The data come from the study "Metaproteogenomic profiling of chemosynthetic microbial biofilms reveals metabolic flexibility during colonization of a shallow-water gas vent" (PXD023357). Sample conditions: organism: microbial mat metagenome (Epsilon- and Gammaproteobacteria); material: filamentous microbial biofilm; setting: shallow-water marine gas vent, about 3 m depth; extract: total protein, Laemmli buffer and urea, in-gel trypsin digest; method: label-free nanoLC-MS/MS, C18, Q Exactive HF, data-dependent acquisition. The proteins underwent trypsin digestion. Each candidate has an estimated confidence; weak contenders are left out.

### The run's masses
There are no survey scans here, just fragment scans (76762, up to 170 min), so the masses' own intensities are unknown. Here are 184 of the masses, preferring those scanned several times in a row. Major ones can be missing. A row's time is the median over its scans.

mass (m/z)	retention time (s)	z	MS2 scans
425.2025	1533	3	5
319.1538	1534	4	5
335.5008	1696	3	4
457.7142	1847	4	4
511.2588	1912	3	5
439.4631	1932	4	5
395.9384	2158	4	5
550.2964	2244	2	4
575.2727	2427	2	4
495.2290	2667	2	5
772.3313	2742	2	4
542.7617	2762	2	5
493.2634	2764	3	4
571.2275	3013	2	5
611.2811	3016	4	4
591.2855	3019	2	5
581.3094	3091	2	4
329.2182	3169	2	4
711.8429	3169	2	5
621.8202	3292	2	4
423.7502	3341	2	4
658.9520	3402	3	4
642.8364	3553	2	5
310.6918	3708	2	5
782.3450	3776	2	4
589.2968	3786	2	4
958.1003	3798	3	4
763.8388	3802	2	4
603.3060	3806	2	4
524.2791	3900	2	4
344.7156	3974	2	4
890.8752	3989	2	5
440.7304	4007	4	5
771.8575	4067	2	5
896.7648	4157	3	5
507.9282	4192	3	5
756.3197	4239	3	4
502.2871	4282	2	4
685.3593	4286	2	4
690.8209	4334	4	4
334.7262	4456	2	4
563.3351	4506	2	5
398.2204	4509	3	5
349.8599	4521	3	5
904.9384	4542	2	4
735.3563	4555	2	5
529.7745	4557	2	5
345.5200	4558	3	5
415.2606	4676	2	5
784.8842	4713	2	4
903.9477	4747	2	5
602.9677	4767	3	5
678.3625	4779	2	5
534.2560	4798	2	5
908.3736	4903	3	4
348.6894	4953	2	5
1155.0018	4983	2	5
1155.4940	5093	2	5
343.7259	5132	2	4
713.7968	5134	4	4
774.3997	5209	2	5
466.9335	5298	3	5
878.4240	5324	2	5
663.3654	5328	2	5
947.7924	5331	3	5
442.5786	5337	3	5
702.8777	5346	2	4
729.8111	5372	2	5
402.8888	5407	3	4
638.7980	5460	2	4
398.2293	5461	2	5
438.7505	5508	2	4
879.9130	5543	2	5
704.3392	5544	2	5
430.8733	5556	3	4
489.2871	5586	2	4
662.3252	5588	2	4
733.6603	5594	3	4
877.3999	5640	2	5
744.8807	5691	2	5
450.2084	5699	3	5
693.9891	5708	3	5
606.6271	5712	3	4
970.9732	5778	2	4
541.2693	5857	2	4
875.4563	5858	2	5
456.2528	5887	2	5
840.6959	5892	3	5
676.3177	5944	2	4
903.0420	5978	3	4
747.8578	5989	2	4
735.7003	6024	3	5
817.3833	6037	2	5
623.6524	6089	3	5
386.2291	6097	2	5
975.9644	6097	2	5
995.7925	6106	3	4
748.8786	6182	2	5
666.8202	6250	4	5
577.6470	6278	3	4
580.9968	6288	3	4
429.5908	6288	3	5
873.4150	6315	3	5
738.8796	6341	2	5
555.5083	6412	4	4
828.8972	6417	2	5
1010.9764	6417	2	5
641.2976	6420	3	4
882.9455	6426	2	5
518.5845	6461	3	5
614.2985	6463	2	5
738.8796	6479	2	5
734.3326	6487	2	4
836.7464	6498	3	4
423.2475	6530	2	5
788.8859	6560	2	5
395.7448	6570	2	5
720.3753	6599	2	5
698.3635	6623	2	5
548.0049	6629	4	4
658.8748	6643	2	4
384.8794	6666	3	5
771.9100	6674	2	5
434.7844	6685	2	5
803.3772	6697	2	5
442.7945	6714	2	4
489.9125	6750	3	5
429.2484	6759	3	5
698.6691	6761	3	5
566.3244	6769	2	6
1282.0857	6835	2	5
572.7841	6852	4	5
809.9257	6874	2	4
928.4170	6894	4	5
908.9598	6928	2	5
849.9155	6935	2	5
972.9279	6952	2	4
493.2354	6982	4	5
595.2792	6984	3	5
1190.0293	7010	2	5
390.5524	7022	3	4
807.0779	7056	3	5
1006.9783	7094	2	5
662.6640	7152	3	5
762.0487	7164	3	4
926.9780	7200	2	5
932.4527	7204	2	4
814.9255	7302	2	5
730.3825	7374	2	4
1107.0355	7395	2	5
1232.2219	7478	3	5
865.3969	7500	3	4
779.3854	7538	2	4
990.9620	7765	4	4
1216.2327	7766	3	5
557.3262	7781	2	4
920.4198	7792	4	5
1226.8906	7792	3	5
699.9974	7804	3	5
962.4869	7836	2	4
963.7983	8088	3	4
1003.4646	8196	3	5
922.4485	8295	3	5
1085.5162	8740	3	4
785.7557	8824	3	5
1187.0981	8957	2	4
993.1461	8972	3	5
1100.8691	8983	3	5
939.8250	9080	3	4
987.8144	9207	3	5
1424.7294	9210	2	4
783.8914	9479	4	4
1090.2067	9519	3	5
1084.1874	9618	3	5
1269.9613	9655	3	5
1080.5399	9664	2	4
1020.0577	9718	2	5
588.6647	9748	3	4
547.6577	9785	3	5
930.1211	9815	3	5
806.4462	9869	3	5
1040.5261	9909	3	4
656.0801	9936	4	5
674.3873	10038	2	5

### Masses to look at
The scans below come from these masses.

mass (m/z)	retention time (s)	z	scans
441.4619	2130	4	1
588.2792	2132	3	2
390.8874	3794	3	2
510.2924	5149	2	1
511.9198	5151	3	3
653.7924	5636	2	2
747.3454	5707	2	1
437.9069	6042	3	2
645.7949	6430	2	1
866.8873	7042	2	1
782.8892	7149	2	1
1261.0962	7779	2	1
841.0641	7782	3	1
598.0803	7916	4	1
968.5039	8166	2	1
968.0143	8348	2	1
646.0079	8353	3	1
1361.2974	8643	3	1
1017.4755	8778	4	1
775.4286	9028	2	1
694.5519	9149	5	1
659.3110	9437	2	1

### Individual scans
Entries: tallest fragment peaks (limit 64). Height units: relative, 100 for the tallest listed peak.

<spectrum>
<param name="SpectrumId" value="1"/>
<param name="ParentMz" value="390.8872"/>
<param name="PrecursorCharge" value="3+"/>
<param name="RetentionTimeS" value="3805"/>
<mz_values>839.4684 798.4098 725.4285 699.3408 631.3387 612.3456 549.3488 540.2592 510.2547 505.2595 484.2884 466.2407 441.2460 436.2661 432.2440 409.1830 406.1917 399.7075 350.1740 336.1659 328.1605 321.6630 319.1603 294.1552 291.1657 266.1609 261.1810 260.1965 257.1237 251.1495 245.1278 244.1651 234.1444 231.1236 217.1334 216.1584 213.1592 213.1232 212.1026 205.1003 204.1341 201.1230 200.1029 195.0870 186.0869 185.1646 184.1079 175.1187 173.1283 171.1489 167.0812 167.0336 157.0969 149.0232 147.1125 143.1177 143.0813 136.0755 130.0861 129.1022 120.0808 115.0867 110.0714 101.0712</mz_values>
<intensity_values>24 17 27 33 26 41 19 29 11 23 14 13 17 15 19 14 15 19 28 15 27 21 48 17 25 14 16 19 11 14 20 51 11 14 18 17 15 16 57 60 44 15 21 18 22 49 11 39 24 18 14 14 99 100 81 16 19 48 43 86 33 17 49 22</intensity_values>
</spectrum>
Annotated peaks: none made
Top candidate: no reliable match

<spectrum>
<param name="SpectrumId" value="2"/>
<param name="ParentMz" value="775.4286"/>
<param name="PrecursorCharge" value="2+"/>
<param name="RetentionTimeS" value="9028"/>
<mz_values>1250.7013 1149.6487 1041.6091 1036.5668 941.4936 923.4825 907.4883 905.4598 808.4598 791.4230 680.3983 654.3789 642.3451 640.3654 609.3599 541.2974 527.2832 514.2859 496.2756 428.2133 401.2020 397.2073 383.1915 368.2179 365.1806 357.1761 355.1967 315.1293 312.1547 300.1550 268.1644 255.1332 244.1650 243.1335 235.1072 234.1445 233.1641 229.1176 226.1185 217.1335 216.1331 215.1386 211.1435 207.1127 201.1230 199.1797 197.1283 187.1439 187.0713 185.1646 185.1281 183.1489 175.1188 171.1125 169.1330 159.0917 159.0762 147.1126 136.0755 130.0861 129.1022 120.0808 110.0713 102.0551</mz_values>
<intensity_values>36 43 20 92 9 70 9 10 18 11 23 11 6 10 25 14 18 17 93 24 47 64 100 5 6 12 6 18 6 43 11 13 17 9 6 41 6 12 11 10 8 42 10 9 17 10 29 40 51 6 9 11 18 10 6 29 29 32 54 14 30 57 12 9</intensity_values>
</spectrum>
Annotated peaks: 129.1022 -> y1-H2O, 130.0861 -> y1-NH3, 136.0755 -> immonium Y, 147.1126 -> y1, 159.0762 -> a2, 185.1281 -> internal AL, 187.0713 -> b2, 187.1439 -> internal LT-CO, 197.1283 -> internal LT-H2O, 201.1230 -> internal LD-CO, 215.1386 -> internal LT, 216.1331 -> y2-H2O, 229.1176 -> internal LD, 234.1445 -> y2, 300.1550 -> b3, 315.1293 -> internal DQA, 357.1761 -> internal LDQ, 383.1915 -> b4-H2O, 397.2073 -> y3, 401.2020 -> b4, 428.2133 -> internal LDQA, 496.2756 -> y4, 514.2859 -> b5, 609.3599 -> y5, 680.3983 -> y6, 791.4230 -> y7-NH3, 808.4598 -> y7, 923.4825 -> y8, 941.4936 -> b9, 1036.5668 -> y9, 1149.6487 -> y10, 1250.7013 -> y11
Top candidate: DALTLLDQAIVYSK (very strong, 99%)

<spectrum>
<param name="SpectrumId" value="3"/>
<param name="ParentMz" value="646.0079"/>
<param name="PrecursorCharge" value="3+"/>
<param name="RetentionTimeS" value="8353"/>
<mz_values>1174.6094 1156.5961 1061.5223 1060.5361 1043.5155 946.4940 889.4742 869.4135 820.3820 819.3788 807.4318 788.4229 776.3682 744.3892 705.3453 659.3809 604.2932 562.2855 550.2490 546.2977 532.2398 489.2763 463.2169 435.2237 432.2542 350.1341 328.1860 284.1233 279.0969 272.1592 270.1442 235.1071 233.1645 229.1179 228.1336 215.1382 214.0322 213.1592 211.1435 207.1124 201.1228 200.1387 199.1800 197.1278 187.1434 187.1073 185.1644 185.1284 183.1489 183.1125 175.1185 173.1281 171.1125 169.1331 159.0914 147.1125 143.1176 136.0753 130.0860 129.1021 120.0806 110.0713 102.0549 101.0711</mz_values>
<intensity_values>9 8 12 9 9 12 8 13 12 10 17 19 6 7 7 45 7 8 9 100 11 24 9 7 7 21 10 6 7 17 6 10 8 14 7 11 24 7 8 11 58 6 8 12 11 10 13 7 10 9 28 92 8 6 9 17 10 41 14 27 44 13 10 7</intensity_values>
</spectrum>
Annotated peaks: 102.0549 -> immonium E, 136.0753 -> immonium Y, 143.1176 -> internal LG-CO, 171.1125 -> internal LG, 173.1281 -> a2, 175.1185 -> y1, 183.1125 -> b2-H2O, 185.1284 -> internal IA, 185.1644 -> internal IV-CO, 201.1228 -> b2, 207.1124 -> internal AY-CO, 213.1592 -> internal IV, 228.1336 -> internal LGG, 229.1179 -> internal DI, 235.1071 -> internal AY, 272.1592 -> b3, 279.0969 -> internal YD, 328.1860 -> internal DIV, 350.1341 -> internal AYD, 432.2542 -> y4, 435.2237 -> b4, 463.2169 -> internal IAYD, 489.2763 -> y5, 532.2398 -> b5-H2O, 546.2977 -> y6, 550.2490 -> b5, 659.3809 -> y7, 744.3892 -> b7-H2O, 788.4229 -> y8, 889.4742 -> y9, 946.4940 -> y10, 1043.5155 -> y11-H2O, 1061.5223 -> y11, 1156.5961 -> y12-H2O, 1174.6094 -> y12
Top candidate: SIAYDIVLN(+0.98)GTELGGGSIR (strong, 85%)

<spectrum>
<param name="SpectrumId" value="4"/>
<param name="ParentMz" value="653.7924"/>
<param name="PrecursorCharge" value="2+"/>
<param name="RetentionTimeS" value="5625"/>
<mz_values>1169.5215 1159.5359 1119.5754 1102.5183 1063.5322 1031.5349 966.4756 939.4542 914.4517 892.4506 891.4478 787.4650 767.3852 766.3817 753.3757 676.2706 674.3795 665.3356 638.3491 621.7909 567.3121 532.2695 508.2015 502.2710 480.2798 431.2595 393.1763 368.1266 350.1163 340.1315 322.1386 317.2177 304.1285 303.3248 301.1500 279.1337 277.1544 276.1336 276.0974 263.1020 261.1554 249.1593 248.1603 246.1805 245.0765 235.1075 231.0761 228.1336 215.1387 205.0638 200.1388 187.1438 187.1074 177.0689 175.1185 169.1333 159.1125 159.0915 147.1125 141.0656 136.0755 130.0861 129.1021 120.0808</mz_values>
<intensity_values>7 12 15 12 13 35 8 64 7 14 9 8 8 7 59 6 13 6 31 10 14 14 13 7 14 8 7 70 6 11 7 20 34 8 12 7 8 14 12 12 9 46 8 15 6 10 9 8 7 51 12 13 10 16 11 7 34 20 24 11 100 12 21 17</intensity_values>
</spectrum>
Annotated peaks: 129.1021 -> y1-H2O, 130.0861 -> y1-NH3, 136.0755 -> immonium Y, 141.0656 -> b2-CH4SO, 147.1125 -> y1, 159.0915 -> immonium W, 177.0689 -> a2, 205.0638 -> b2, 235.1075 -> internal YA, 246.1805 -> y2, 304.1285 -> b3-CH4SO, 317.2177 -> y3, 322.1386 -> internal ASY, 340.1315 -> a3, 350.1163 -> b3-H2O, 368.1266 -> b3, 393.1763 -> internal ASYA, 480.2798 -> y4, 567.3121 -> y5, 621.7909 -> prec-CH4SO++, 638.3491 -> y6, 676.2706 -> b6-CH4SO, 753.3757 -> y7, 939.4542 -> y8, 1102.5183 -> y9, 1159.5359 -> y10
Top candidate: M(+15.99)GYWDASYAVK (very strong, 99%)

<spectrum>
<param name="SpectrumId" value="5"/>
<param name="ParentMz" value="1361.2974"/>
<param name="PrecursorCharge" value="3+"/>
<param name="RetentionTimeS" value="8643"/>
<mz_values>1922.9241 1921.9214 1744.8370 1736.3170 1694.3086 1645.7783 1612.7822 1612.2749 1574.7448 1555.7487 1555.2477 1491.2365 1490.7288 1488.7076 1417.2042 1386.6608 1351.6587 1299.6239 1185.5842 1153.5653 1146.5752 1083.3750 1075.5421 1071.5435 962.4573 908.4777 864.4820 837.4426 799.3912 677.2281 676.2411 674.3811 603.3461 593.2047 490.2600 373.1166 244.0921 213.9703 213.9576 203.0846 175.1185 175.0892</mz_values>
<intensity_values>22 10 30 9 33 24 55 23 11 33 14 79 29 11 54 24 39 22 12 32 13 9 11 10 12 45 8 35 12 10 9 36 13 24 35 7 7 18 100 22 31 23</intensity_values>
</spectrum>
Annotated peaks: 175.0892 -> a2, 175.1185 -> y1, 203.0846 -> b2, 244.0921 -> internal EN, 490.2600 -> y4, 593.2047 -> b5, 603.3461 -> y5, 674.3811 -> y6, 676.2411 -> b6-H2O, 677.2281 -> b6-NH3, 837.4426 -> y7, 908.4777 -> y8, 1071.5435 -> y9, 1083.3750 -> b9-NH3, 1153.5653 -> y20++, 1185.5842 -> y10, 1299.6239 -> y11, 1351.6587 -> y24-H2O++, 1386.6608 -> y12, 1417.2042 -> y25++, 1490.7288 -> y26++, 1491.2365 -> y26++ isotope, 1555.2477 -> y27++, 1555.7487 -> y27++ isotope, 1574.7448 -> y14, 1612.2749 -> y28++, 1612.7822 -> y28++ isotope, 1645.7783 -> y15, 1921.9214 -> y17, 1922.9241 -> y17 isotope
Top candidate: MAENM(+15.99)TYNEFLPTTDRLDYIASTSNNYAYALSVER isolated at M+2 (moderate, 75%); MAENM(+15.99)TYN(+0.98)EFLPTTDRLDYIASTSNNYAYALSVER isolated at M+1 (very weak, 20%)
The extra dalton could be deamidation or an isotope peak.

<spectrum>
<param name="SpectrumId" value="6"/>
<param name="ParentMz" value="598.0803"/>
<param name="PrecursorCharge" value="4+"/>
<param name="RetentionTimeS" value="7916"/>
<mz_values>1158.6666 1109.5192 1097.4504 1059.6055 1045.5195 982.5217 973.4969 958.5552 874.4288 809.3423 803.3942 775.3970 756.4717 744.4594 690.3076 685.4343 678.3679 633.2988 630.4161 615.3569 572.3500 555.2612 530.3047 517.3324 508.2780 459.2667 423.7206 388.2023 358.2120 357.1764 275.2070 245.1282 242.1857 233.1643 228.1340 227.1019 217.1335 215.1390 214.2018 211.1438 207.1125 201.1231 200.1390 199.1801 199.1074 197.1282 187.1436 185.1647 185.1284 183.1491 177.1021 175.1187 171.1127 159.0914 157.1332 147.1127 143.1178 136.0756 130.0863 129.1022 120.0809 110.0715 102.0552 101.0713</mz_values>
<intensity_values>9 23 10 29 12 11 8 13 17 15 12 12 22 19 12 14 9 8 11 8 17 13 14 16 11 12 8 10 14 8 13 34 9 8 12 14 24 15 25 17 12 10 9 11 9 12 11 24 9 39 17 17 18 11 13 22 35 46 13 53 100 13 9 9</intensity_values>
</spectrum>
Annotated peaks: 102.0552 -> immonium E, 120.0809 -> immonium F, 129.1022 -> y1-H2O, 130.0863 -> y1-NH3, 136.0756 -> immonium Y, 147.1127 -> y1, 217.1335 -> a2, 245.1282 -> b2, 275.2070 -> y2, 357.1764 -> internal NLE, 358.2120 -> b3, 517.3324 -> y4, 530.3047 -> y9++, 615.3569 -> y11++, 630.4161 -> y5, 690.3076 -> internal PGKEDY, 744.4594 -> y6, 958.5552 -> y8, 1059.6055 -> y9, 1158.6666 -> y10
Top candidate: FPIPGKEDYIAVTDVNLEIKK (very strong, 99%)

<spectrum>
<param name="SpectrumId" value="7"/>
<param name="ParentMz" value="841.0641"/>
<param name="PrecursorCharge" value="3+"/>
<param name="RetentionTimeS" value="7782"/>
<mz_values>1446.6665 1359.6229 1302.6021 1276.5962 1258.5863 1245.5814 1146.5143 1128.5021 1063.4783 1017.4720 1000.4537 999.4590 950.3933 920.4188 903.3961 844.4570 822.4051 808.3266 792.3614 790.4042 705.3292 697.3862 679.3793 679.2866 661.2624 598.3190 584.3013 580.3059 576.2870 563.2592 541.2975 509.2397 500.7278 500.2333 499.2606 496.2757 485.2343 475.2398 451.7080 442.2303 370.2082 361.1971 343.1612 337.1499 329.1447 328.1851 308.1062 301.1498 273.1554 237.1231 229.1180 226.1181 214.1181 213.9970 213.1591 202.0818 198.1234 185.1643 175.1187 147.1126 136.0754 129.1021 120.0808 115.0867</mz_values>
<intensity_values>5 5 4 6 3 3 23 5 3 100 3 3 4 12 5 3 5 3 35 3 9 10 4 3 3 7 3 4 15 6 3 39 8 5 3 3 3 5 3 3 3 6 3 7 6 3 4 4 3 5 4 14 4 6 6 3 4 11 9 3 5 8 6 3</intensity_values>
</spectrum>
Annotated peaks: 120.0808 -> immonium F, 175.1187 -> y1, 185.1643 -> a2, 198.1234 -> internal PQ-CO, 202.0818 -> internal SGG, 213.1591 -> b2, 214.1181 -> internal GGV, 226.1181 -> internal PQ, 229.1180 -> internal LD, 301.1498 -> internal SGGV, 308.1062 -> internal FC(+57.02), 328.1851 -> b3, 329.1447 -> internal DGGV, 343.1612 -> internal LDGG, 361.1971 -> y2, 442.2303 -> b5, 451.7080 -> y7-H2O++, 475.2398 -> y3, 500.2333 -> y8-H2O++, 500.7278 -> y8-NH3++, 509.2397 -> y8++, 541.2975 -> b6, 576.2870 -> y4, 580.3059 -> b7-H2O, 598.3190 -> b7, 679.3793 -> b8-H2O, 697.3862 -> b8, 705.3292 -> y5, 792.3614 -> y6, 844.4570 -> b9, 903.3961 -> y7-NH3, 920.4188 -> y7, 999.4590 -> y8-H2O, 1000.4537 -> y8-NH3, 1017.4720 -> y8, 1128.5021 -> y9-H2O, 1146.5143 -> y9, 1245.5814 -> y10, 1258.5863 -> b14-H2O, 1276.5962 -> b14, 1302.6021 -> y11, 1359.6229 -> y12, 1446.6665 -> y13
Top candidate: VLDGGVGVFC(+57.02)ASGGVEPQSETNWR (very strong, 99%)

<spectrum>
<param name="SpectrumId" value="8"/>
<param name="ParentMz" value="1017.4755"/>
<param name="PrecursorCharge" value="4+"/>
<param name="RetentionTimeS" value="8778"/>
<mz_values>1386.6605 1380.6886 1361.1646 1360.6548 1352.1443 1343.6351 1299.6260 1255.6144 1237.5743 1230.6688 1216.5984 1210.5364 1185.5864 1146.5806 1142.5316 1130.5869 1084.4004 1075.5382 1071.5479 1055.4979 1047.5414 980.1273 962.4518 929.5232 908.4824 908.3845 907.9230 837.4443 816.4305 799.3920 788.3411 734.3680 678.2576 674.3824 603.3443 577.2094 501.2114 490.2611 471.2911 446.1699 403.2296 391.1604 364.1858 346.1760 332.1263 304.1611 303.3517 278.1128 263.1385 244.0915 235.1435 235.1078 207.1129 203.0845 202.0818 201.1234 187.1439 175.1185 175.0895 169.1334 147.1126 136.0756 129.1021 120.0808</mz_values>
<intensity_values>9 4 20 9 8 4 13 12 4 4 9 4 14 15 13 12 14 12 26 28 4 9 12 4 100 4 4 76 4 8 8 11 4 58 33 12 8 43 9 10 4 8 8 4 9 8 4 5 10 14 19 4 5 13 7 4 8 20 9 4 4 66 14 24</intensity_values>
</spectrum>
Annotated peaks: 120.0808 -> immonium F, 136.0756 -> immonium Y, 175.0895 -> a2, 175.1185 -> y1, 201.1234 -> internal LS, 202.0818 -> internal SN, 203.0845 -> b2, 207.1129 -> internal YA-CO, 235.1078 -> internal YA, 244.0915 -> internal EN, 278.1128 -> internal YN, 304.1611 -> y2, 332.1263 -> b3, 391.1604 -> internal NEF, 403.2296 -> y3, 446.1699 -> b4, 490.2611 -> y4, 577.2094 -> b5, 603.3443 -> y5, 674.3824 -> y6, 678.2576 -> b6, 837.4443 -> y7, 908.4824 -> y8, 1071.5479 -> y9, 1084.4004 -> b9, 1185.5864 -> y10, 1299.6260 -> y11, 1352.1443 -> y24-NH3++, 1360.6548 -> y24++, 1361.1646 -> y24++ isotope, 1386.6605 -> y12
Top candidate: MAENMTYNEFLPTTDRLDYIASTSNNYAYALSVER isolated at M+3 (very strong, 98%)

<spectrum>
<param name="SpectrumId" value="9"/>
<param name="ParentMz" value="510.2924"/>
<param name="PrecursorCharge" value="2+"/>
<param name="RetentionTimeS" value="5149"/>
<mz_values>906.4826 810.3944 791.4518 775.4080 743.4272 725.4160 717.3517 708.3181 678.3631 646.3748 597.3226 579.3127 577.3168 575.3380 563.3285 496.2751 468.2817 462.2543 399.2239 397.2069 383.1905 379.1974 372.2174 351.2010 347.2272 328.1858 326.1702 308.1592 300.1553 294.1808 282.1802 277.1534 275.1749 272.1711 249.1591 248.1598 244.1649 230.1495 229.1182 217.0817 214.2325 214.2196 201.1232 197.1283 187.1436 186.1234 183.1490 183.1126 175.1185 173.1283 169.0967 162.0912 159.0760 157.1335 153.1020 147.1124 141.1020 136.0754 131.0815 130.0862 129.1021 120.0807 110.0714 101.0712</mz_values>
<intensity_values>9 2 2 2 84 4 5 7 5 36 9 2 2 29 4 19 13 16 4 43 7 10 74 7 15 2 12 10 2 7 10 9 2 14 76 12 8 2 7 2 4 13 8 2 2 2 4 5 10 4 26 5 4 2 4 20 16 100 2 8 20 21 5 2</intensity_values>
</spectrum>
Annotated peaks: 129.1021 -> y1-H2O, 130.0862 -> y1-NH3, 136.0754 -> immonium Y, 141.1020 -> internal PA-CO, 147.1124 -> y1, 169.0967 -> internal PA, 173.1283 -> internal VT-CO, 183.1126 -> internal VT-H2O, 201.1232 -> internal VT, 229.1182 -> internal ID, 230.1495 -> y2-H2O, 248.1598 -> y2, 249.1591 -> a2, 277.1534 -> b2, 282.1802 -> internal PAI, 300.1553 -> internal AID, 328.1858 -> internal IDV, 347.2272 -> y3, 372.2174 -> y7++, 397.2069 -> internal PAID, 399.2239 -> internal AIDV, 462.2543 -> y4, 496.2751 -> internal PAIDV, 575.3380 -> y5, 597.3226 -> internal PAIDVT, 646.3748 -> y6, 725.4160 -> y7-H2O, 743.4272 -> y7, 906.4826 -> y8
Top candidate: IYPAIDVTK (very strong, 99%)

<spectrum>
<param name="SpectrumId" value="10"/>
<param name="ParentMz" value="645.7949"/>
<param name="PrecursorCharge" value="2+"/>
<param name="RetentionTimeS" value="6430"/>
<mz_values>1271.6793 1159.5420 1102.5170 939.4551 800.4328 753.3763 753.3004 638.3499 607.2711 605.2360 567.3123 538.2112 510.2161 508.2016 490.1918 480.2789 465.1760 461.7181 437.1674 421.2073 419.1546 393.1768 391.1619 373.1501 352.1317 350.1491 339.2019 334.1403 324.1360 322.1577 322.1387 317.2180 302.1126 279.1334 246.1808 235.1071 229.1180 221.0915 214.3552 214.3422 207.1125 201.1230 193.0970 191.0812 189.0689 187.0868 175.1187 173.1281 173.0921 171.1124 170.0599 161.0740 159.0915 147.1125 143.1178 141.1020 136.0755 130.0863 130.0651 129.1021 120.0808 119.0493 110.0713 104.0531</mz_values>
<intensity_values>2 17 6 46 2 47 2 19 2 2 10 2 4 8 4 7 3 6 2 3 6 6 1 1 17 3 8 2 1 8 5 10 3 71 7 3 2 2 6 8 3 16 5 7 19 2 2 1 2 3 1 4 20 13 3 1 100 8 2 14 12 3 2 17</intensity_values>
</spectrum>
Compared with scan 4, this peptide measures about 16.00 Da lighter. Shared peaks include scan 4's y3, y4, y5, y6, y7, y8, y9 and y10. Moved by the same mass: that scan's b2 to 189.0689, b3 to 352.1317.
Annotated peaks: 104.0531 -> immonium M, 129.1021 -> y1-H2O, 130.0863 -> y1-NH3, 136.0755 -> immonium Y, 143.1178 -> internal AV-CO, 147.1125 -> y1, 159.0915 -> immonium W, 161.0740 -> a2, 171.1124 -> internal AV, 189.0689 -> b2, 193.0970 -> internal GY-CO, 207.1125 -> internal YA-CO, 221.0915 -> internal GY, 235.1071 -> internal YA, 246.1808 -> y2, 302.1126 -> internal WD, 317.2180 -> y3, 322.1387 -> internal ASY, 324.1360 -> a3, 350.1491 -> internal YW, 352.1317 -> b3, 373.1501 -> internal WDA, 393.1768 -> internal ASYA, 421.2073 -> internal SYAV, 437.1674 -> internal DASY, 461.7181 -> y8-NH3++, 465.1760 -> internal YWD, 480.2789 -> y4, 510.2161 -> a4, 538.2112 -> b4, 567.3123 -> y5, 638.3499 -> y6, 753.3763 -> y7, 939.4551 -> y8, 1102.5170 -> y9, 1159.5420 -> y10
Top candidate: MGYWDASYAVK (very strong, 99%)

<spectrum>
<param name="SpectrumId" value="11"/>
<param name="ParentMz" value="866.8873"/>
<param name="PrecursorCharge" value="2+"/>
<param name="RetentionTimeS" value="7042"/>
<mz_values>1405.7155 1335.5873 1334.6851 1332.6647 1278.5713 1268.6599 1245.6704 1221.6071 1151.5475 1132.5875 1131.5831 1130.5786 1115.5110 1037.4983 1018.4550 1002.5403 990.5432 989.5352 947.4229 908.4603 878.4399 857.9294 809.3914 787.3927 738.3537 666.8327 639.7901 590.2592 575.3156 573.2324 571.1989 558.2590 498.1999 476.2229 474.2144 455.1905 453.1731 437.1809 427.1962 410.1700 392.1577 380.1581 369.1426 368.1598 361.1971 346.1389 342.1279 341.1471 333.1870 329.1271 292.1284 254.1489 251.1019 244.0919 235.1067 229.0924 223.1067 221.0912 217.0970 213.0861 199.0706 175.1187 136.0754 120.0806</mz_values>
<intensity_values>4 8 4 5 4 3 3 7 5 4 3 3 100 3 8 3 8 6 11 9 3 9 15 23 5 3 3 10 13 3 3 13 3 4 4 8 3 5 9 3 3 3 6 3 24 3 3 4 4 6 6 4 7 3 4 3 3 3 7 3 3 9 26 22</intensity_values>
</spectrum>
Annotated peaks: 120.0806 -> immonium F, 136.0754 -> immonium Y, 175.1187 -> y1, 213.0861 -> internal PD, 217.0970 -> internal SF-H2O, 221.0912 -> internal GY, 223.1067 -> a2, 235.1067 -> internal SF, 251.1019 -> b2, 292.1284 -> internal SFG, 329.1271 -> internal PAC(+57.02), 333.1870 -> y3, 368.1598 -> internal FGY, 380.1581 -> b3-H2O, 427.1962 -> a4, 437.1809 -> b4-H2O, 455.1905 -> b4, 474.2144 -> y8++, 558.2590 -> y10++, 575.3156 -> y5, 639.7901 -> y11++, 787.3927 -> y7, 947.4229 -> y8, 1018.4550 -> y9, 1115.5110 -> y10, 1278.5713 -> y11, 1335.5873 -> y12
Top candidate: YSFGYPAC(+57.02)PDLEASR (very strong, 99%)

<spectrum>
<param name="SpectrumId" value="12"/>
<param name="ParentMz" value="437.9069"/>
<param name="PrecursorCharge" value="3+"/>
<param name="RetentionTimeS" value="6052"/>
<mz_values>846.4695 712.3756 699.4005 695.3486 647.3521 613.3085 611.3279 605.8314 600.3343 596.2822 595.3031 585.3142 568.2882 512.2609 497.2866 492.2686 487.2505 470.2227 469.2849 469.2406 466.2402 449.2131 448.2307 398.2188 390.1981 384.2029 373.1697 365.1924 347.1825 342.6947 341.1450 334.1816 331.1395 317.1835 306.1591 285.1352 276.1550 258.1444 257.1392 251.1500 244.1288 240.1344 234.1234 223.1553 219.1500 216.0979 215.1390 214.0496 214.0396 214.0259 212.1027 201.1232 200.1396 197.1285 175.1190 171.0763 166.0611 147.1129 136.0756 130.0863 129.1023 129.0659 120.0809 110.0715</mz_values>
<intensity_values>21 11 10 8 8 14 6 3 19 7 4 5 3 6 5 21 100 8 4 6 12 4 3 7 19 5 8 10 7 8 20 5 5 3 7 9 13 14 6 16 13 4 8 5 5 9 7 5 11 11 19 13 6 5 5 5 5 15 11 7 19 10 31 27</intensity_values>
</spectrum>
Annotated peaks: 110.0715 -> immonium H, 120.0809 -> immonium F, 129.1023 -> y1-H2O, 130.0863 -> y1-NH3, 147.1129 -> y1, 212.1027 -> internal PN, 216.0979 -> b2, 223.1553 -> internal LH-CO, 244.1288 -> y4++, 251.1500 -> internal LH, 257.1392 -> internal HF-CO, 258.1444 -> y2-H2O, 276.1550 -> y2, 285.1352 -> internal HF, 341.1450 -> internal PNE, 365.1924 -> internal NLH, 373.1697 -> y3-NH3, 384.2029 -> internal HFV, 390.1981 -> y3, 398.2188 -> internal LHF, 448.2307 -> b4-H2O, 449.2131 -> b4-NH3, 466.2402 -> b4, 469.2406 -> y4-H2O, 470.2227 -> y4-NH3, 487.2505 -> y4, 492.2686 -> y8++, 497.2866 -> internal LHFV, 512.2609 -> internal NLHF, 585.3142 -> a5, 595.3031 -> b5-H2O, 596.2822 -> b5-NH3, 600.3343 -> y5, 605.8314 -> y10++, 613.3085 -> b5, 695.3486 -> b6-NH3, 699.4005 -> y6, 712.3756 -> b6, 846.4695 -> y7
Top candidate: TNLHFVLPNEK (very strong, 99%)

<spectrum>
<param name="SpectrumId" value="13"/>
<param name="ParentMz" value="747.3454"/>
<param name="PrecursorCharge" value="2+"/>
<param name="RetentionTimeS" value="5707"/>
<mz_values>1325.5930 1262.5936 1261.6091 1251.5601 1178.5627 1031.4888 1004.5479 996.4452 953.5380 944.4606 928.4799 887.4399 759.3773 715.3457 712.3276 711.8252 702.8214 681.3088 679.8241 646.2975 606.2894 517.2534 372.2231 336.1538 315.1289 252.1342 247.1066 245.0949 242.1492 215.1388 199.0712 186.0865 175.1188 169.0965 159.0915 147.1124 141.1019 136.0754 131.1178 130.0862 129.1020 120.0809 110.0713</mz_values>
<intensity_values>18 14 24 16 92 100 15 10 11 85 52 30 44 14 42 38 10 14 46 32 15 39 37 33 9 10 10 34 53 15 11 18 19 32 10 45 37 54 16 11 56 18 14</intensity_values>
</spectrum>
Annotated peaks: 120.0809 -> immonium F, 141.1019 -> a2, 169.0965 -> b2, 175.1188 -> y1, 186.0865 -> internal GQ, 242.1492 -> internal QI, 245.0949 -> internal PM(+15.99), 252.1342 -> b3-CH4SO, 517.2534 -> y5, 646.2975 -> y6, 679.8241 -> y13-CH4SO++, 702.8214 -> y13-H2O++, 711.8252 -> y13++, 712.3276 -> y13++ isotope, 715.3457 -> prec-CH4SO++, 759.3773 -> y7, 887.4399 -> y8, 944.4606 -> y9, 1031.4888 -> y10, 1178.5627 -> y11, 1325.5930 -> y12
Top candidate: APM(+15.99)FSGQIEGMGPR (very strong, 99%)

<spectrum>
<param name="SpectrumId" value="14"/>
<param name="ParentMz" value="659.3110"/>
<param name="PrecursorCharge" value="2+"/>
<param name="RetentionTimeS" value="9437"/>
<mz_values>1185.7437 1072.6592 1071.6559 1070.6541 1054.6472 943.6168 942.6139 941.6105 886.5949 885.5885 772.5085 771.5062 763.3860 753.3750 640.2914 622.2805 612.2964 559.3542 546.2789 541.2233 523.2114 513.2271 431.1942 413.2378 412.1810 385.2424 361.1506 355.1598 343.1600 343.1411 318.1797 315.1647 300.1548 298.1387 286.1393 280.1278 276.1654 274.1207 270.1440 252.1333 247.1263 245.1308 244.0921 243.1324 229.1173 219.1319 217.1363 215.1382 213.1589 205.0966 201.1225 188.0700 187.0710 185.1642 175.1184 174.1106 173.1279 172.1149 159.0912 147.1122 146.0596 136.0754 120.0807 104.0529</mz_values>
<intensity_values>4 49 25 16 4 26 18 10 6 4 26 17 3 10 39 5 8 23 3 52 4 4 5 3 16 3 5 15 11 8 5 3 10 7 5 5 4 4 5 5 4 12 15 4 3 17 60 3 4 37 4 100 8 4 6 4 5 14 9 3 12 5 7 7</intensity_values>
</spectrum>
Annotated peaks: 159.0912 -> immonium W, 205.0966 -> y1, 244.0921 -> internal GGE, 270.1440 -> a3, 280.1278 -> b3-H2O, 286.1393 -> internal GEV, 298.1387 -> b3, 318.1797 -> y2, 343.1411 -> internal LC(+57.02)S-H2O, 343.1600 -> internal VGGE, 355.1598 -> b4, 361.1506 -> internal LC(+57.02)S, 412.1810 -> b5, 513.2271 -> a6, 523.2114 -> b6-H2O, 541.2233 -> b6, 612.2964 -> a7, 622.2805 -> b7-H2O, 640.2914 -> b7, 753.3750 -> b8
Top candidate: (-17.03)-QSVGGEVLC(+57.02)SIW (very strong, 99%)
Looks chimeric with: MIEGLLVGLLTR (2+, m/z 657.89): 175.1184 -> y1, 245.1308 -> b2, 276.1654 -> y2, 431.1942 -> b4, 559.3542 -> y5, 771.5062 -> y7, 941.6105 -> y9, 1070.6541 -> y10

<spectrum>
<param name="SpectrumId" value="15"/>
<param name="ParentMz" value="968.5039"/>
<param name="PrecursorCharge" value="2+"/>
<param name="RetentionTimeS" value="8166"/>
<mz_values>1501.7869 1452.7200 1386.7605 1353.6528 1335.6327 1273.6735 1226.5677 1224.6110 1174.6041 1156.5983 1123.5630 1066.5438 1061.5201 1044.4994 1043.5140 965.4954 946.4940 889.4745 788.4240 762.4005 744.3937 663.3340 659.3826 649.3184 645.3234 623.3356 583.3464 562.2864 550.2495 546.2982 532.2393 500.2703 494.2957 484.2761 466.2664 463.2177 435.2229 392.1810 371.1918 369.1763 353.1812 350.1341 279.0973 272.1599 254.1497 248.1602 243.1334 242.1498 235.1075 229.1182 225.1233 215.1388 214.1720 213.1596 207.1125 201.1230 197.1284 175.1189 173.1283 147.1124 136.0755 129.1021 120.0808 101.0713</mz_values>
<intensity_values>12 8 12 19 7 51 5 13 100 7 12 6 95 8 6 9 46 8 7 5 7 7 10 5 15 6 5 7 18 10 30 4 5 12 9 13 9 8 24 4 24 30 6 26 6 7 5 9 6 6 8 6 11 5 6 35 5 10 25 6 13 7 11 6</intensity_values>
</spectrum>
Same neutral mass as scan 3, at another charge, but 3 min earlier. The peaks in common include scan 3's y1, y6, y7, y8, y9, y10, y11 and y12.
Annotated peaks: 136.0755 -> immonium Y, 173.1283 -> a2, 175.1189 -> y1, 201.1230 -> b2, 207.1125 -> internal AY-CO, 213.1596 -> internal IV, 215.1388 -> internal EL-CO, 225.1233 -> internal EL-H2O, 229.1182 -> internal DI, 235.1075 -> internal AY, 243.1334 -> internal EL, 254.1497 -> b3-H2O, 272.1599 -> b3, 279.0973 -> internal YD, 350.1341 -> internal AYD, 392.1810 -> internal YDI, 435.2229 -> b4, 463.2177 -> internal IAYD, 532.2393 -> b5-H2O, 546.2982 -> y6, 550.2495 -> b5, 645.3234 -> b6-H2O, 659.3826 -> y7, 663.3340 -> b6, 744.3937 -> b7-H2O, 762.4005 -> b7, 788.4240 -> y8, 889.4745 -> y9, 946.4940 -> y10, 1043.5140 -> y11-H2O, 1044.4994 -> y11-NH3, 1061.5201 -> y11, 1156.5983 -> y12-H2O, 1174.6041 -> y12, 1273.6735 -> y13, 1386.7605 -> y14, 1501.7869 -> y15
Top candidate: SIAYDIVLN(+0.98)GTELGGGSIR (very strong, 99%)

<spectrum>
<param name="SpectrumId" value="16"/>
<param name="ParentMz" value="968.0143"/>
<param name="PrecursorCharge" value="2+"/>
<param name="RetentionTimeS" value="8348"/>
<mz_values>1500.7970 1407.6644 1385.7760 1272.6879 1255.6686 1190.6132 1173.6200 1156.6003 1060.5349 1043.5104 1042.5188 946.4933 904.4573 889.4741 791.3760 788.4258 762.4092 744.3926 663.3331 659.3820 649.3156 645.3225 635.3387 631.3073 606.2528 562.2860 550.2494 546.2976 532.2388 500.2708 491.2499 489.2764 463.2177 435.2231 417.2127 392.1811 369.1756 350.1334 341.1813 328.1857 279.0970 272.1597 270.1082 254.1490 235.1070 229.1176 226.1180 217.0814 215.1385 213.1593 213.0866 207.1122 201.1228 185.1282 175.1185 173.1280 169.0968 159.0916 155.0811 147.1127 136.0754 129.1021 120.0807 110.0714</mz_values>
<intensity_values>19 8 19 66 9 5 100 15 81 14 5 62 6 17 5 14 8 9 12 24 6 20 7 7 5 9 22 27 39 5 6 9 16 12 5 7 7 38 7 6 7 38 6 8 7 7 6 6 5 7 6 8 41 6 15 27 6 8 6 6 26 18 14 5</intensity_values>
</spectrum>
Relative to scan 15, the neutral mass is about 0.98 Da lighter. Shared peaks include that scan's b5, b6, y1, y6, y7, y8, y9 and y10. Moved by the same mass: that scan's y11 to 1060.5349, y12 to 1173.6200, y13 to 1272.6879, y14 to 1385.7760, y15 to 1500.7970.
Annotated peaks: 136.0754 -> immonium Y, 173.1280 -> a2, 175.1185 -> y1, 185.1282 -> internal IA, 201.1228 -> b2, 207.1122 -> internal AY-CO, 213.1593 -> internal IV, 229.1176 -> internal DI, 235.1070 -> internal AY, 254.1490 -> b3-H2O, 272.1597 -> b3, 279.0970 -> internal YD, 328.1857 -> internal DIV, 350.1334 -> internal AYD, 392.1811 -> internal YDI, 417.2127 -> b4-H2O, 435.2231 -> b4, 463.2177 -> internal IAYD, 489.2764 -> y5, 491.2499 -> internal YDIV, 532.2388 -> b5-H2O, 546.2976 -> y6, 550.2494 -> b5, 635.3387 -> a6, 645.3225 -> b6-H2O, 659.3820 -> y7, 663.3331 -> b6, 744.3926 -> b7-H2O, 788.4258 -> y8, 889.4741 -> y9, 946.4933 -> y10, 1042.5188 -> y11-H2O, 1043.5104 -> y11-NH3, 1060.5349 -> y11, 1156.6003 -> y12-NH3, 1173.6200 -> y12, 1255.6686 -> y13-NH3, 1272.6879 -> y13, 1385.7760 -> y14, 1500.7970 -> y15
Top candidate: SIAYDIVLNGTELGGGSIR (very strong, 99%)

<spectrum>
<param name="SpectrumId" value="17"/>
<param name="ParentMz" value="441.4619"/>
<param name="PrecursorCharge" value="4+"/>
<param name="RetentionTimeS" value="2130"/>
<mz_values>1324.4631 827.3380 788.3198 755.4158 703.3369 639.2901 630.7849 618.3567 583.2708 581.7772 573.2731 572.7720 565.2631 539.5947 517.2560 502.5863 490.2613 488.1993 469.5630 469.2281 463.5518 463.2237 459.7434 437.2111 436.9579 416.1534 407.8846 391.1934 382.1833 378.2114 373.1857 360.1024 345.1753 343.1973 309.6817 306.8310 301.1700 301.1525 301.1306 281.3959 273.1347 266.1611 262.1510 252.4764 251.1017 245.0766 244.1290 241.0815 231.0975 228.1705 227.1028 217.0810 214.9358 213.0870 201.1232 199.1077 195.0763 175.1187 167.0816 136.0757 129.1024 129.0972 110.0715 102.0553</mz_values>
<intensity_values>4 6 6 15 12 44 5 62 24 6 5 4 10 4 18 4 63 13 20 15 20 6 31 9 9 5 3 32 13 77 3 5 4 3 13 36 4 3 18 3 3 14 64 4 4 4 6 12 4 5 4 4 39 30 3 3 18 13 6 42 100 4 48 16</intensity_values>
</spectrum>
Annotated peaks: 102.0553 -> a1, 110.0715 -> immonium H, 136.0757 -> immonium Y, 175.1187 -> y1, 217.0810 -> internal ES, 228.1705 -> internal VK, 231.0975 -> a2, 241.0815 -> b2-H2O, 244.1290 -> internal KD, 245.0766 -> internal DE, 252.4764 -> y6+++, 262.1510 -> y2, 266.1611 -> internal HK, 273.1347 -> internal YH-CO, 301.1306 -> internal YH, 301.1700 -> y5-NH3++, 306.8310 -> y7+++, 309.6817 -> y5++, 343.1973 -> internal VKD, 345.1753 -> y8+++, 360.1024 -> internal DED, 373.1857 -> y3-H2O, 378.2114 -> y6++, 391.1934 -> y3, 416.1534 -> internal DYH, 436.9579 -> prec-H2O++++, 437.2111 -> prec-H2O++++ isotope, 459.7434 -> y7++, 469.2281 -> y11+++, 469.5630 -> y11+++ isotope, 488.1993 -> internal KDED, 490.2613 -> y4, 517.2560 -> y8++, 572.7720 -> y9-H2O++, 581.7772 -> y9++, 583.2708 -> b5-H2O, 618.3567 -> y5, 639.2901 -> y10++, 703.3369 -> y11++, 755.4158 -> y6, 827.3380 -> b7-H2O
Top candidate: EEVKDEDYHKVESR (very strong, 99%)

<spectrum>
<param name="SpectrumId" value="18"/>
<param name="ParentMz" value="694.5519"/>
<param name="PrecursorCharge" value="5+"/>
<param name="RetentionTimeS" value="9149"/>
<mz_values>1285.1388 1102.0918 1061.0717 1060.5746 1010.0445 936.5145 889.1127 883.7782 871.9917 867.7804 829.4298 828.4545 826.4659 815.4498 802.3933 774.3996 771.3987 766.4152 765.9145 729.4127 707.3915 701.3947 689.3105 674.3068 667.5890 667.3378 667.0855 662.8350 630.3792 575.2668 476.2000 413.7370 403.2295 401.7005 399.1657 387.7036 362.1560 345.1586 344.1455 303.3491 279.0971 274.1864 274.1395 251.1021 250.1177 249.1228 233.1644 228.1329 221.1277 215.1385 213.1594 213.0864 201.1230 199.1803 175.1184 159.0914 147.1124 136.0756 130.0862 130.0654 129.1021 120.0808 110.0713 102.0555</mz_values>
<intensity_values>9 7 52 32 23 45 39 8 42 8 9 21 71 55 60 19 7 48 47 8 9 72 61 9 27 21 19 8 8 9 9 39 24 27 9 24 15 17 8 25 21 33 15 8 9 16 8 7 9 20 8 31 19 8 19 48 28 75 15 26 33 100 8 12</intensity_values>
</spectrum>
Annotated peaks: 102.0555 -> immonium E, 110.0713 -> immonium H, 120.0808 -> immonium F, 159.0914 -> immonium W, 175.1184 -> y1, 213.0864 -> internal PD, 213.1594 -> internal LV, 221.1277 -> internal TF-CO, 228.1329 -> internal GGL, 249.1228 -> internal TF, 274.1864 -> y2, 344.1455 -> b3-H2O, 345.1586 -> b7++, 362.1560 -> b3, 399.1657 -> internal PDW, 401.7005 -> b8++, 403.2295 -> y3, 476.2000 -> b4, 575.2668 -> b5, 689.3105 -> b7, 701.3947 -> y11++, 765.9145 -> y12++, 766.4152 -> y12++ isotope, 774.3996 -> a8, 802.3933 -> b8, 815.4498 -> y13++, 871.9917 -> y14++, 889.1127 -> y21+++, 936.5145 -> y15++, 1010.0445 -> y16++, 1060.5746 -> y17++, 1061.0717 -> y17++ isotope
Top candidate: SHHNVGGLPDWM(+15.99)TFELVEPLREIFKDEVR isolated at M+2 (strong, 85%); SHHNVGGLPDW(+15.99)MTFELVEPLREIFKDEVR isolated at M+2 (very weak, 10%)
Same sequence; the site is what is uncertain.

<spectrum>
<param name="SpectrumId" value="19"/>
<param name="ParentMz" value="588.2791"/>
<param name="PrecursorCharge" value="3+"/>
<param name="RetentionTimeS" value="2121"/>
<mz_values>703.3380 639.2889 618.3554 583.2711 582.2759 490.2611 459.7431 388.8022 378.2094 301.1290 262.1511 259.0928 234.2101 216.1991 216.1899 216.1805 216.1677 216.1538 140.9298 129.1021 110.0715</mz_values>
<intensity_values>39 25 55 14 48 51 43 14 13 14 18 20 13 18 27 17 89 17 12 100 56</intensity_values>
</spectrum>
Same neutral mass as scan 17, at another charge and at about the same time. Shared peaks include scan 17's y2, y4, y5, y6++, y7++, y10++ and y11++.
Annotated peaks: 110.0715 -> immonium H, 259.0928 -> b2, 262.1511 -> y2, 301.1290 -> internal YH, 378.2094 -> y6++, 459.7431 -> y7++, 490.2611 -> y4, 582.2759 -> prec-H2O+++, 583.2711 -> b5-H2O, 618.3554 -> y5, 639.2889 -> y10++, 703.3380 -> y11++
Top candidate: EEVKDEDYHKVESR (very strong, 99%)

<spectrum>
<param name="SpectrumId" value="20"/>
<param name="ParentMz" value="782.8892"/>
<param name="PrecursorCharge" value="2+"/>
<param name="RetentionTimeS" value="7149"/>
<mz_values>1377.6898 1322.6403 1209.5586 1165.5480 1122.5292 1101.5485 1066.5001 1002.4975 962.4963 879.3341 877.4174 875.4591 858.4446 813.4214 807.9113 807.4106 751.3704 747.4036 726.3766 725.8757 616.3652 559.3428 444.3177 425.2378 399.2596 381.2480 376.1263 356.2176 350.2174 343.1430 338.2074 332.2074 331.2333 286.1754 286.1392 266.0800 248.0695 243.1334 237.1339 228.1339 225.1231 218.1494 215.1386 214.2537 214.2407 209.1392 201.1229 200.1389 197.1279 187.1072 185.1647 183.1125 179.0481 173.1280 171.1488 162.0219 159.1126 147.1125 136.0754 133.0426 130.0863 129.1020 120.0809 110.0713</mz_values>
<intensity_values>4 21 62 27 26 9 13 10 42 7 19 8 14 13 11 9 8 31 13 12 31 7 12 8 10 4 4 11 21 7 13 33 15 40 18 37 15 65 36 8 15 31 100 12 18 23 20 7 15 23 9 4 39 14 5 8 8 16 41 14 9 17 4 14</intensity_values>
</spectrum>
Annotated peaks: 129.1020 -> y1-H2O, 130.0863 -> y1-NH3, 133.0426 -> immonium C(cam), 147.1125 -> y1, 200.1389 -> y2-H2O, 201.1229 -> y2-NH3, 215.1386 -> a2, 218.1494 -> y2, 225.1231 -> b2-H2O, 243.1334 -> b2, 248.0695 -> internal SC(+57.02), 286.1392 -> internal GDI, 331.2333 -> y3, 338.2074 -> b3-H2O, 356.2176 -> b3, 376.1263 -> internal C(+57.02)SQ, 425.2378 -> b4-H2O, 444.3177 -> y4, 559.3428 -> y5, 616.3652 -> y6, 747.4036 -> y7, 858.4446 -> y8-NH3, 875.4591 -> y8, 962.4963 -> y9, 1122.5292 -> y10, 1209.5586 -> y11, 1322.6403 -> y12
Top candidate: E(+14.02)VLSC(+57.02)SQMGDIIAK (strong, 90%)

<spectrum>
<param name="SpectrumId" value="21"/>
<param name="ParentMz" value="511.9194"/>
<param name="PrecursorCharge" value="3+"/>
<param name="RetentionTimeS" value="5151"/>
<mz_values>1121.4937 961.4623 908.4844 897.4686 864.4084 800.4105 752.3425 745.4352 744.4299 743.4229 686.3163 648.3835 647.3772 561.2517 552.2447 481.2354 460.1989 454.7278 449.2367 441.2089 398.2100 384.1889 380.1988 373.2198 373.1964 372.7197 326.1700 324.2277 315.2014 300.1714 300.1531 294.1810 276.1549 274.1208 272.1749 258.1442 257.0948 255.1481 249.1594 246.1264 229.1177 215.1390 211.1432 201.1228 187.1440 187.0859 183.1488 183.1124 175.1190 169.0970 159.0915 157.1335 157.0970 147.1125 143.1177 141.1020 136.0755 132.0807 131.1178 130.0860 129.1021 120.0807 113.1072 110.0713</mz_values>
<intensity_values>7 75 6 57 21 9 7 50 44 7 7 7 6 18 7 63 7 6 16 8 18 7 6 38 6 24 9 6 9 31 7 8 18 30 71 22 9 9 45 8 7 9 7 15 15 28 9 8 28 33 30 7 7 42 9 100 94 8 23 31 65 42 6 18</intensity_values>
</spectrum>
Annotated peaks: 129.1021 -> y1-H2O, 130.0860 -> y1-NH3, 147.1125 -> y1, 159.0915 -> immonium W, 258.1442 -> y2-H2O, 272.1749 -> a2, 276.1549 -> y2, 300.1714 -> b2, 449.2367 -> y8-CH4SO++, 460.1989 -> internal WIC(+57.02), 481.2354 -> y8++, 552.2447 -> y9-H2O++, 561.2517 -> y9++, 686.3163 -> internal PPTKM(+15.99)D, 800.4105 -> y7-CH4SO, 864.4084 -> y7, 897.4686 -> y8-CH4SO, 961.4623 -> y8, 1121.4937 -> y9
Top candidate: LWIC(+57.02)PPTKM(+15.99)DEK (very strong, 99%)

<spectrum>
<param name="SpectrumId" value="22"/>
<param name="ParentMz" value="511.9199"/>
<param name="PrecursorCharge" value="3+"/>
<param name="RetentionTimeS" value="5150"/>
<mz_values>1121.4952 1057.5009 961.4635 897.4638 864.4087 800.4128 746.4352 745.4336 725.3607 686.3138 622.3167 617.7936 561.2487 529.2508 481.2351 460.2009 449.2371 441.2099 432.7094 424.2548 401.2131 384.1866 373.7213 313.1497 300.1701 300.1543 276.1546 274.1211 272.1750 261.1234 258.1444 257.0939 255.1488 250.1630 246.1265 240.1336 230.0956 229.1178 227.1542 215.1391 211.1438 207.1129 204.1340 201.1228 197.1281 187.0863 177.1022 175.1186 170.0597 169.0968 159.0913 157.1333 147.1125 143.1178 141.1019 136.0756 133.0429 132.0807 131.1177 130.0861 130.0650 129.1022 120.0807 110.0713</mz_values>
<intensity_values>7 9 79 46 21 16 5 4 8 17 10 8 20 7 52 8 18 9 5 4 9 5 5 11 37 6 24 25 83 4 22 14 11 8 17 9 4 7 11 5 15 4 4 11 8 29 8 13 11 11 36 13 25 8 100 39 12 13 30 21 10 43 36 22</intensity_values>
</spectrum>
The same precursor as scan 21 and at about the same time. Recurring here: scan 21's b2, y1, y2, y7, y8, y8++, y9 and y9++.
Annotated peaks: 129.1022 -> y1-H2O, 130.0861 -> y1-NH3, 133.0429 -> immonium C(cam), 147.1125 -> y1, 159.0913 -> immonium W, 187.0863 -> y3-H2O++, 258.1444 -> y2-H2O, 272.1750 -> a2, 276.1546 -> y2, 300.1701 -> b2, 384.1866 -> y6++, 424.2548 -> internal PPTK, 432.7094 -> y7++, 449.2371 -> y8-CH4SO++, 460.2009 -> internal WIC(+57.02), 481.2351 -> y8++, 529.2508 -> y9-CH4SO++, 561.2487 -> y9++, 617.7936 -> y10++, 686.3138 -> internal PPTKM(+15.99)D, 800.4128 -> y7-CH4SO, 864.4087 -> y7, 897.4638 -> y8-CH4SO, 961.4635 -> y8, 1057.5009 -> y9-CH4SO, 1121.4952 -> y9
Top candidate: LWIC(+57.02)PPTKM(+15.99)DEK (very strong, 99%)

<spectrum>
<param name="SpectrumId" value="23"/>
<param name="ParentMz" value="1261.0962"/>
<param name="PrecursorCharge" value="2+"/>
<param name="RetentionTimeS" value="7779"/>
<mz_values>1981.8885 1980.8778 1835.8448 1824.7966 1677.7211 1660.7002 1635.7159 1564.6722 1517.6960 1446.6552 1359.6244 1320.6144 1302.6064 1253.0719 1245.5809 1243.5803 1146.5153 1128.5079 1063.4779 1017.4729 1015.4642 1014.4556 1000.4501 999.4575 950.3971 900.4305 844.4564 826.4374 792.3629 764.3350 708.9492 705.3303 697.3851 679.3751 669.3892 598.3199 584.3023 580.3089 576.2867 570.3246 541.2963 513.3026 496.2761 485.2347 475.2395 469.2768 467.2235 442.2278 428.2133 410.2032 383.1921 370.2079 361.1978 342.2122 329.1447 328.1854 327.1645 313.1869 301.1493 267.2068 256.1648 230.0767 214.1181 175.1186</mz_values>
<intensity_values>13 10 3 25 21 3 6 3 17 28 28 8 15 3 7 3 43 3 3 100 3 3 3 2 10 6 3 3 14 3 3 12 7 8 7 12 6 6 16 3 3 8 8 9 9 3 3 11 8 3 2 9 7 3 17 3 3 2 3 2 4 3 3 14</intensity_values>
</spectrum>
The same neutral mass as scan 7, at another charge and at about the same time. Shared peaks include that scan's y5, y6, y8, y9, y10, y11, y12 and y13.
Annotated peaks: 175.1186 -> y1, 214.1181 -> internal GGV, 230.0767 -> internal DGG, 256.1648 -> internal VGV, 301.1493 -> internal SGGV, 313.1869 -> internal GVGV, 328.1854 -> b3, 329.1447 -> internal DGGV, 361.1978 -> y2, 383.1921 -> internal GVEP, 442.2278 -> b5, 475.2395 -> y3, 513.3026 -> a6, 541.2963 -> b6, 570.3246 -> a7, 576.2867 -> y4, 580.3089 -> b7-H2O, 598.3199 -> b7, 669.3892 -> a8, 679.3751 -> b8-H2O, 697.3851 -> b8, 705.3303 -> y5, 792.3629 -> y6, 826.4374 -> b9-H2O, 844.4564 -> b9, 999.4575 -> y8-H2O, 1000.4501 -> y8-NH3, 1017.4729 -> y8, 1128.5079 -> y9-H2O, 1146.5153 -> y9, 1245.5809 -> y10, 1302.6064 -> y11, 1359.6244 -> y12, 1446.6552 -> y13, 1517.6960 -> y14, 1660.7002 -> y15-NH3, 1677.7211 -> y15, 1824.7966 -> y16, 1980.8778 -> y18, 1981.8885 -> y18 isotope
Top candidate: VLDGGVGVFC(+57.02)ASGGVEPQSETNWR (very strong, 99%)

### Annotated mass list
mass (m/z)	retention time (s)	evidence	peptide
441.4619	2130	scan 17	EEVKDEDYHKVESR
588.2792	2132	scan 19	EEVKDEDYHKVESR
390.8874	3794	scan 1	unknown
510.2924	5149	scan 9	IYPAIDVTK
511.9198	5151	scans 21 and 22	LWIC(+57.02)PPTKM(+15.99)DEK
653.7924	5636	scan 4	M(+15.99)GYWDASYAVK
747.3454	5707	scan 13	APM(+15.99)FSGQIEGMGPR
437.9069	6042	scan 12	TNLHFVLPNEK
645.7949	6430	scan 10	MGYWDASYAVK
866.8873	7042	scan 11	YSFGYPAC(+57.02)PDLEASR
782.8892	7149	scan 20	E(+14.02)VLSC(+57.02)SQMGDIIAK
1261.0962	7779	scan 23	VLDGGVGVFC(+57.02)ASGGVEPQSETNWR
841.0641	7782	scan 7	VLDGGVGVFC(+57.02)ASGGVEPQSETNWR
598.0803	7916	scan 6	FPIPGKEDYIAVTDVNLEIKK
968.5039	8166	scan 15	SIAYDIVLN(+0.98)GTELGGGSIR
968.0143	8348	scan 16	SIAYDIVLNGTELGGGSIR
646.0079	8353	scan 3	SIAYDIVLN(+0.98)GTELGGGSIR
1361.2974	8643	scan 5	MAENM(+15.99)TYNEFLPTTDRLDYIASTSNNYAYALSVER isolated at M+2 (uncertain)
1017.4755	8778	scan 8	MAENMTYNEFLPTTDRLDYIASTSNNYAYALSVER isolated at M+3
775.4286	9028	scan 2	DALTLLDQAIVYSK
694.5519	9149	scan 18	SHHNVGGLPDWM(+15.99)TFELVEPLREIFKDEVR isolated at M+2 (site uncertain)
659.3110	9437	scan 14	(-17.03)-QSVGGEVLC(+57.02)SIW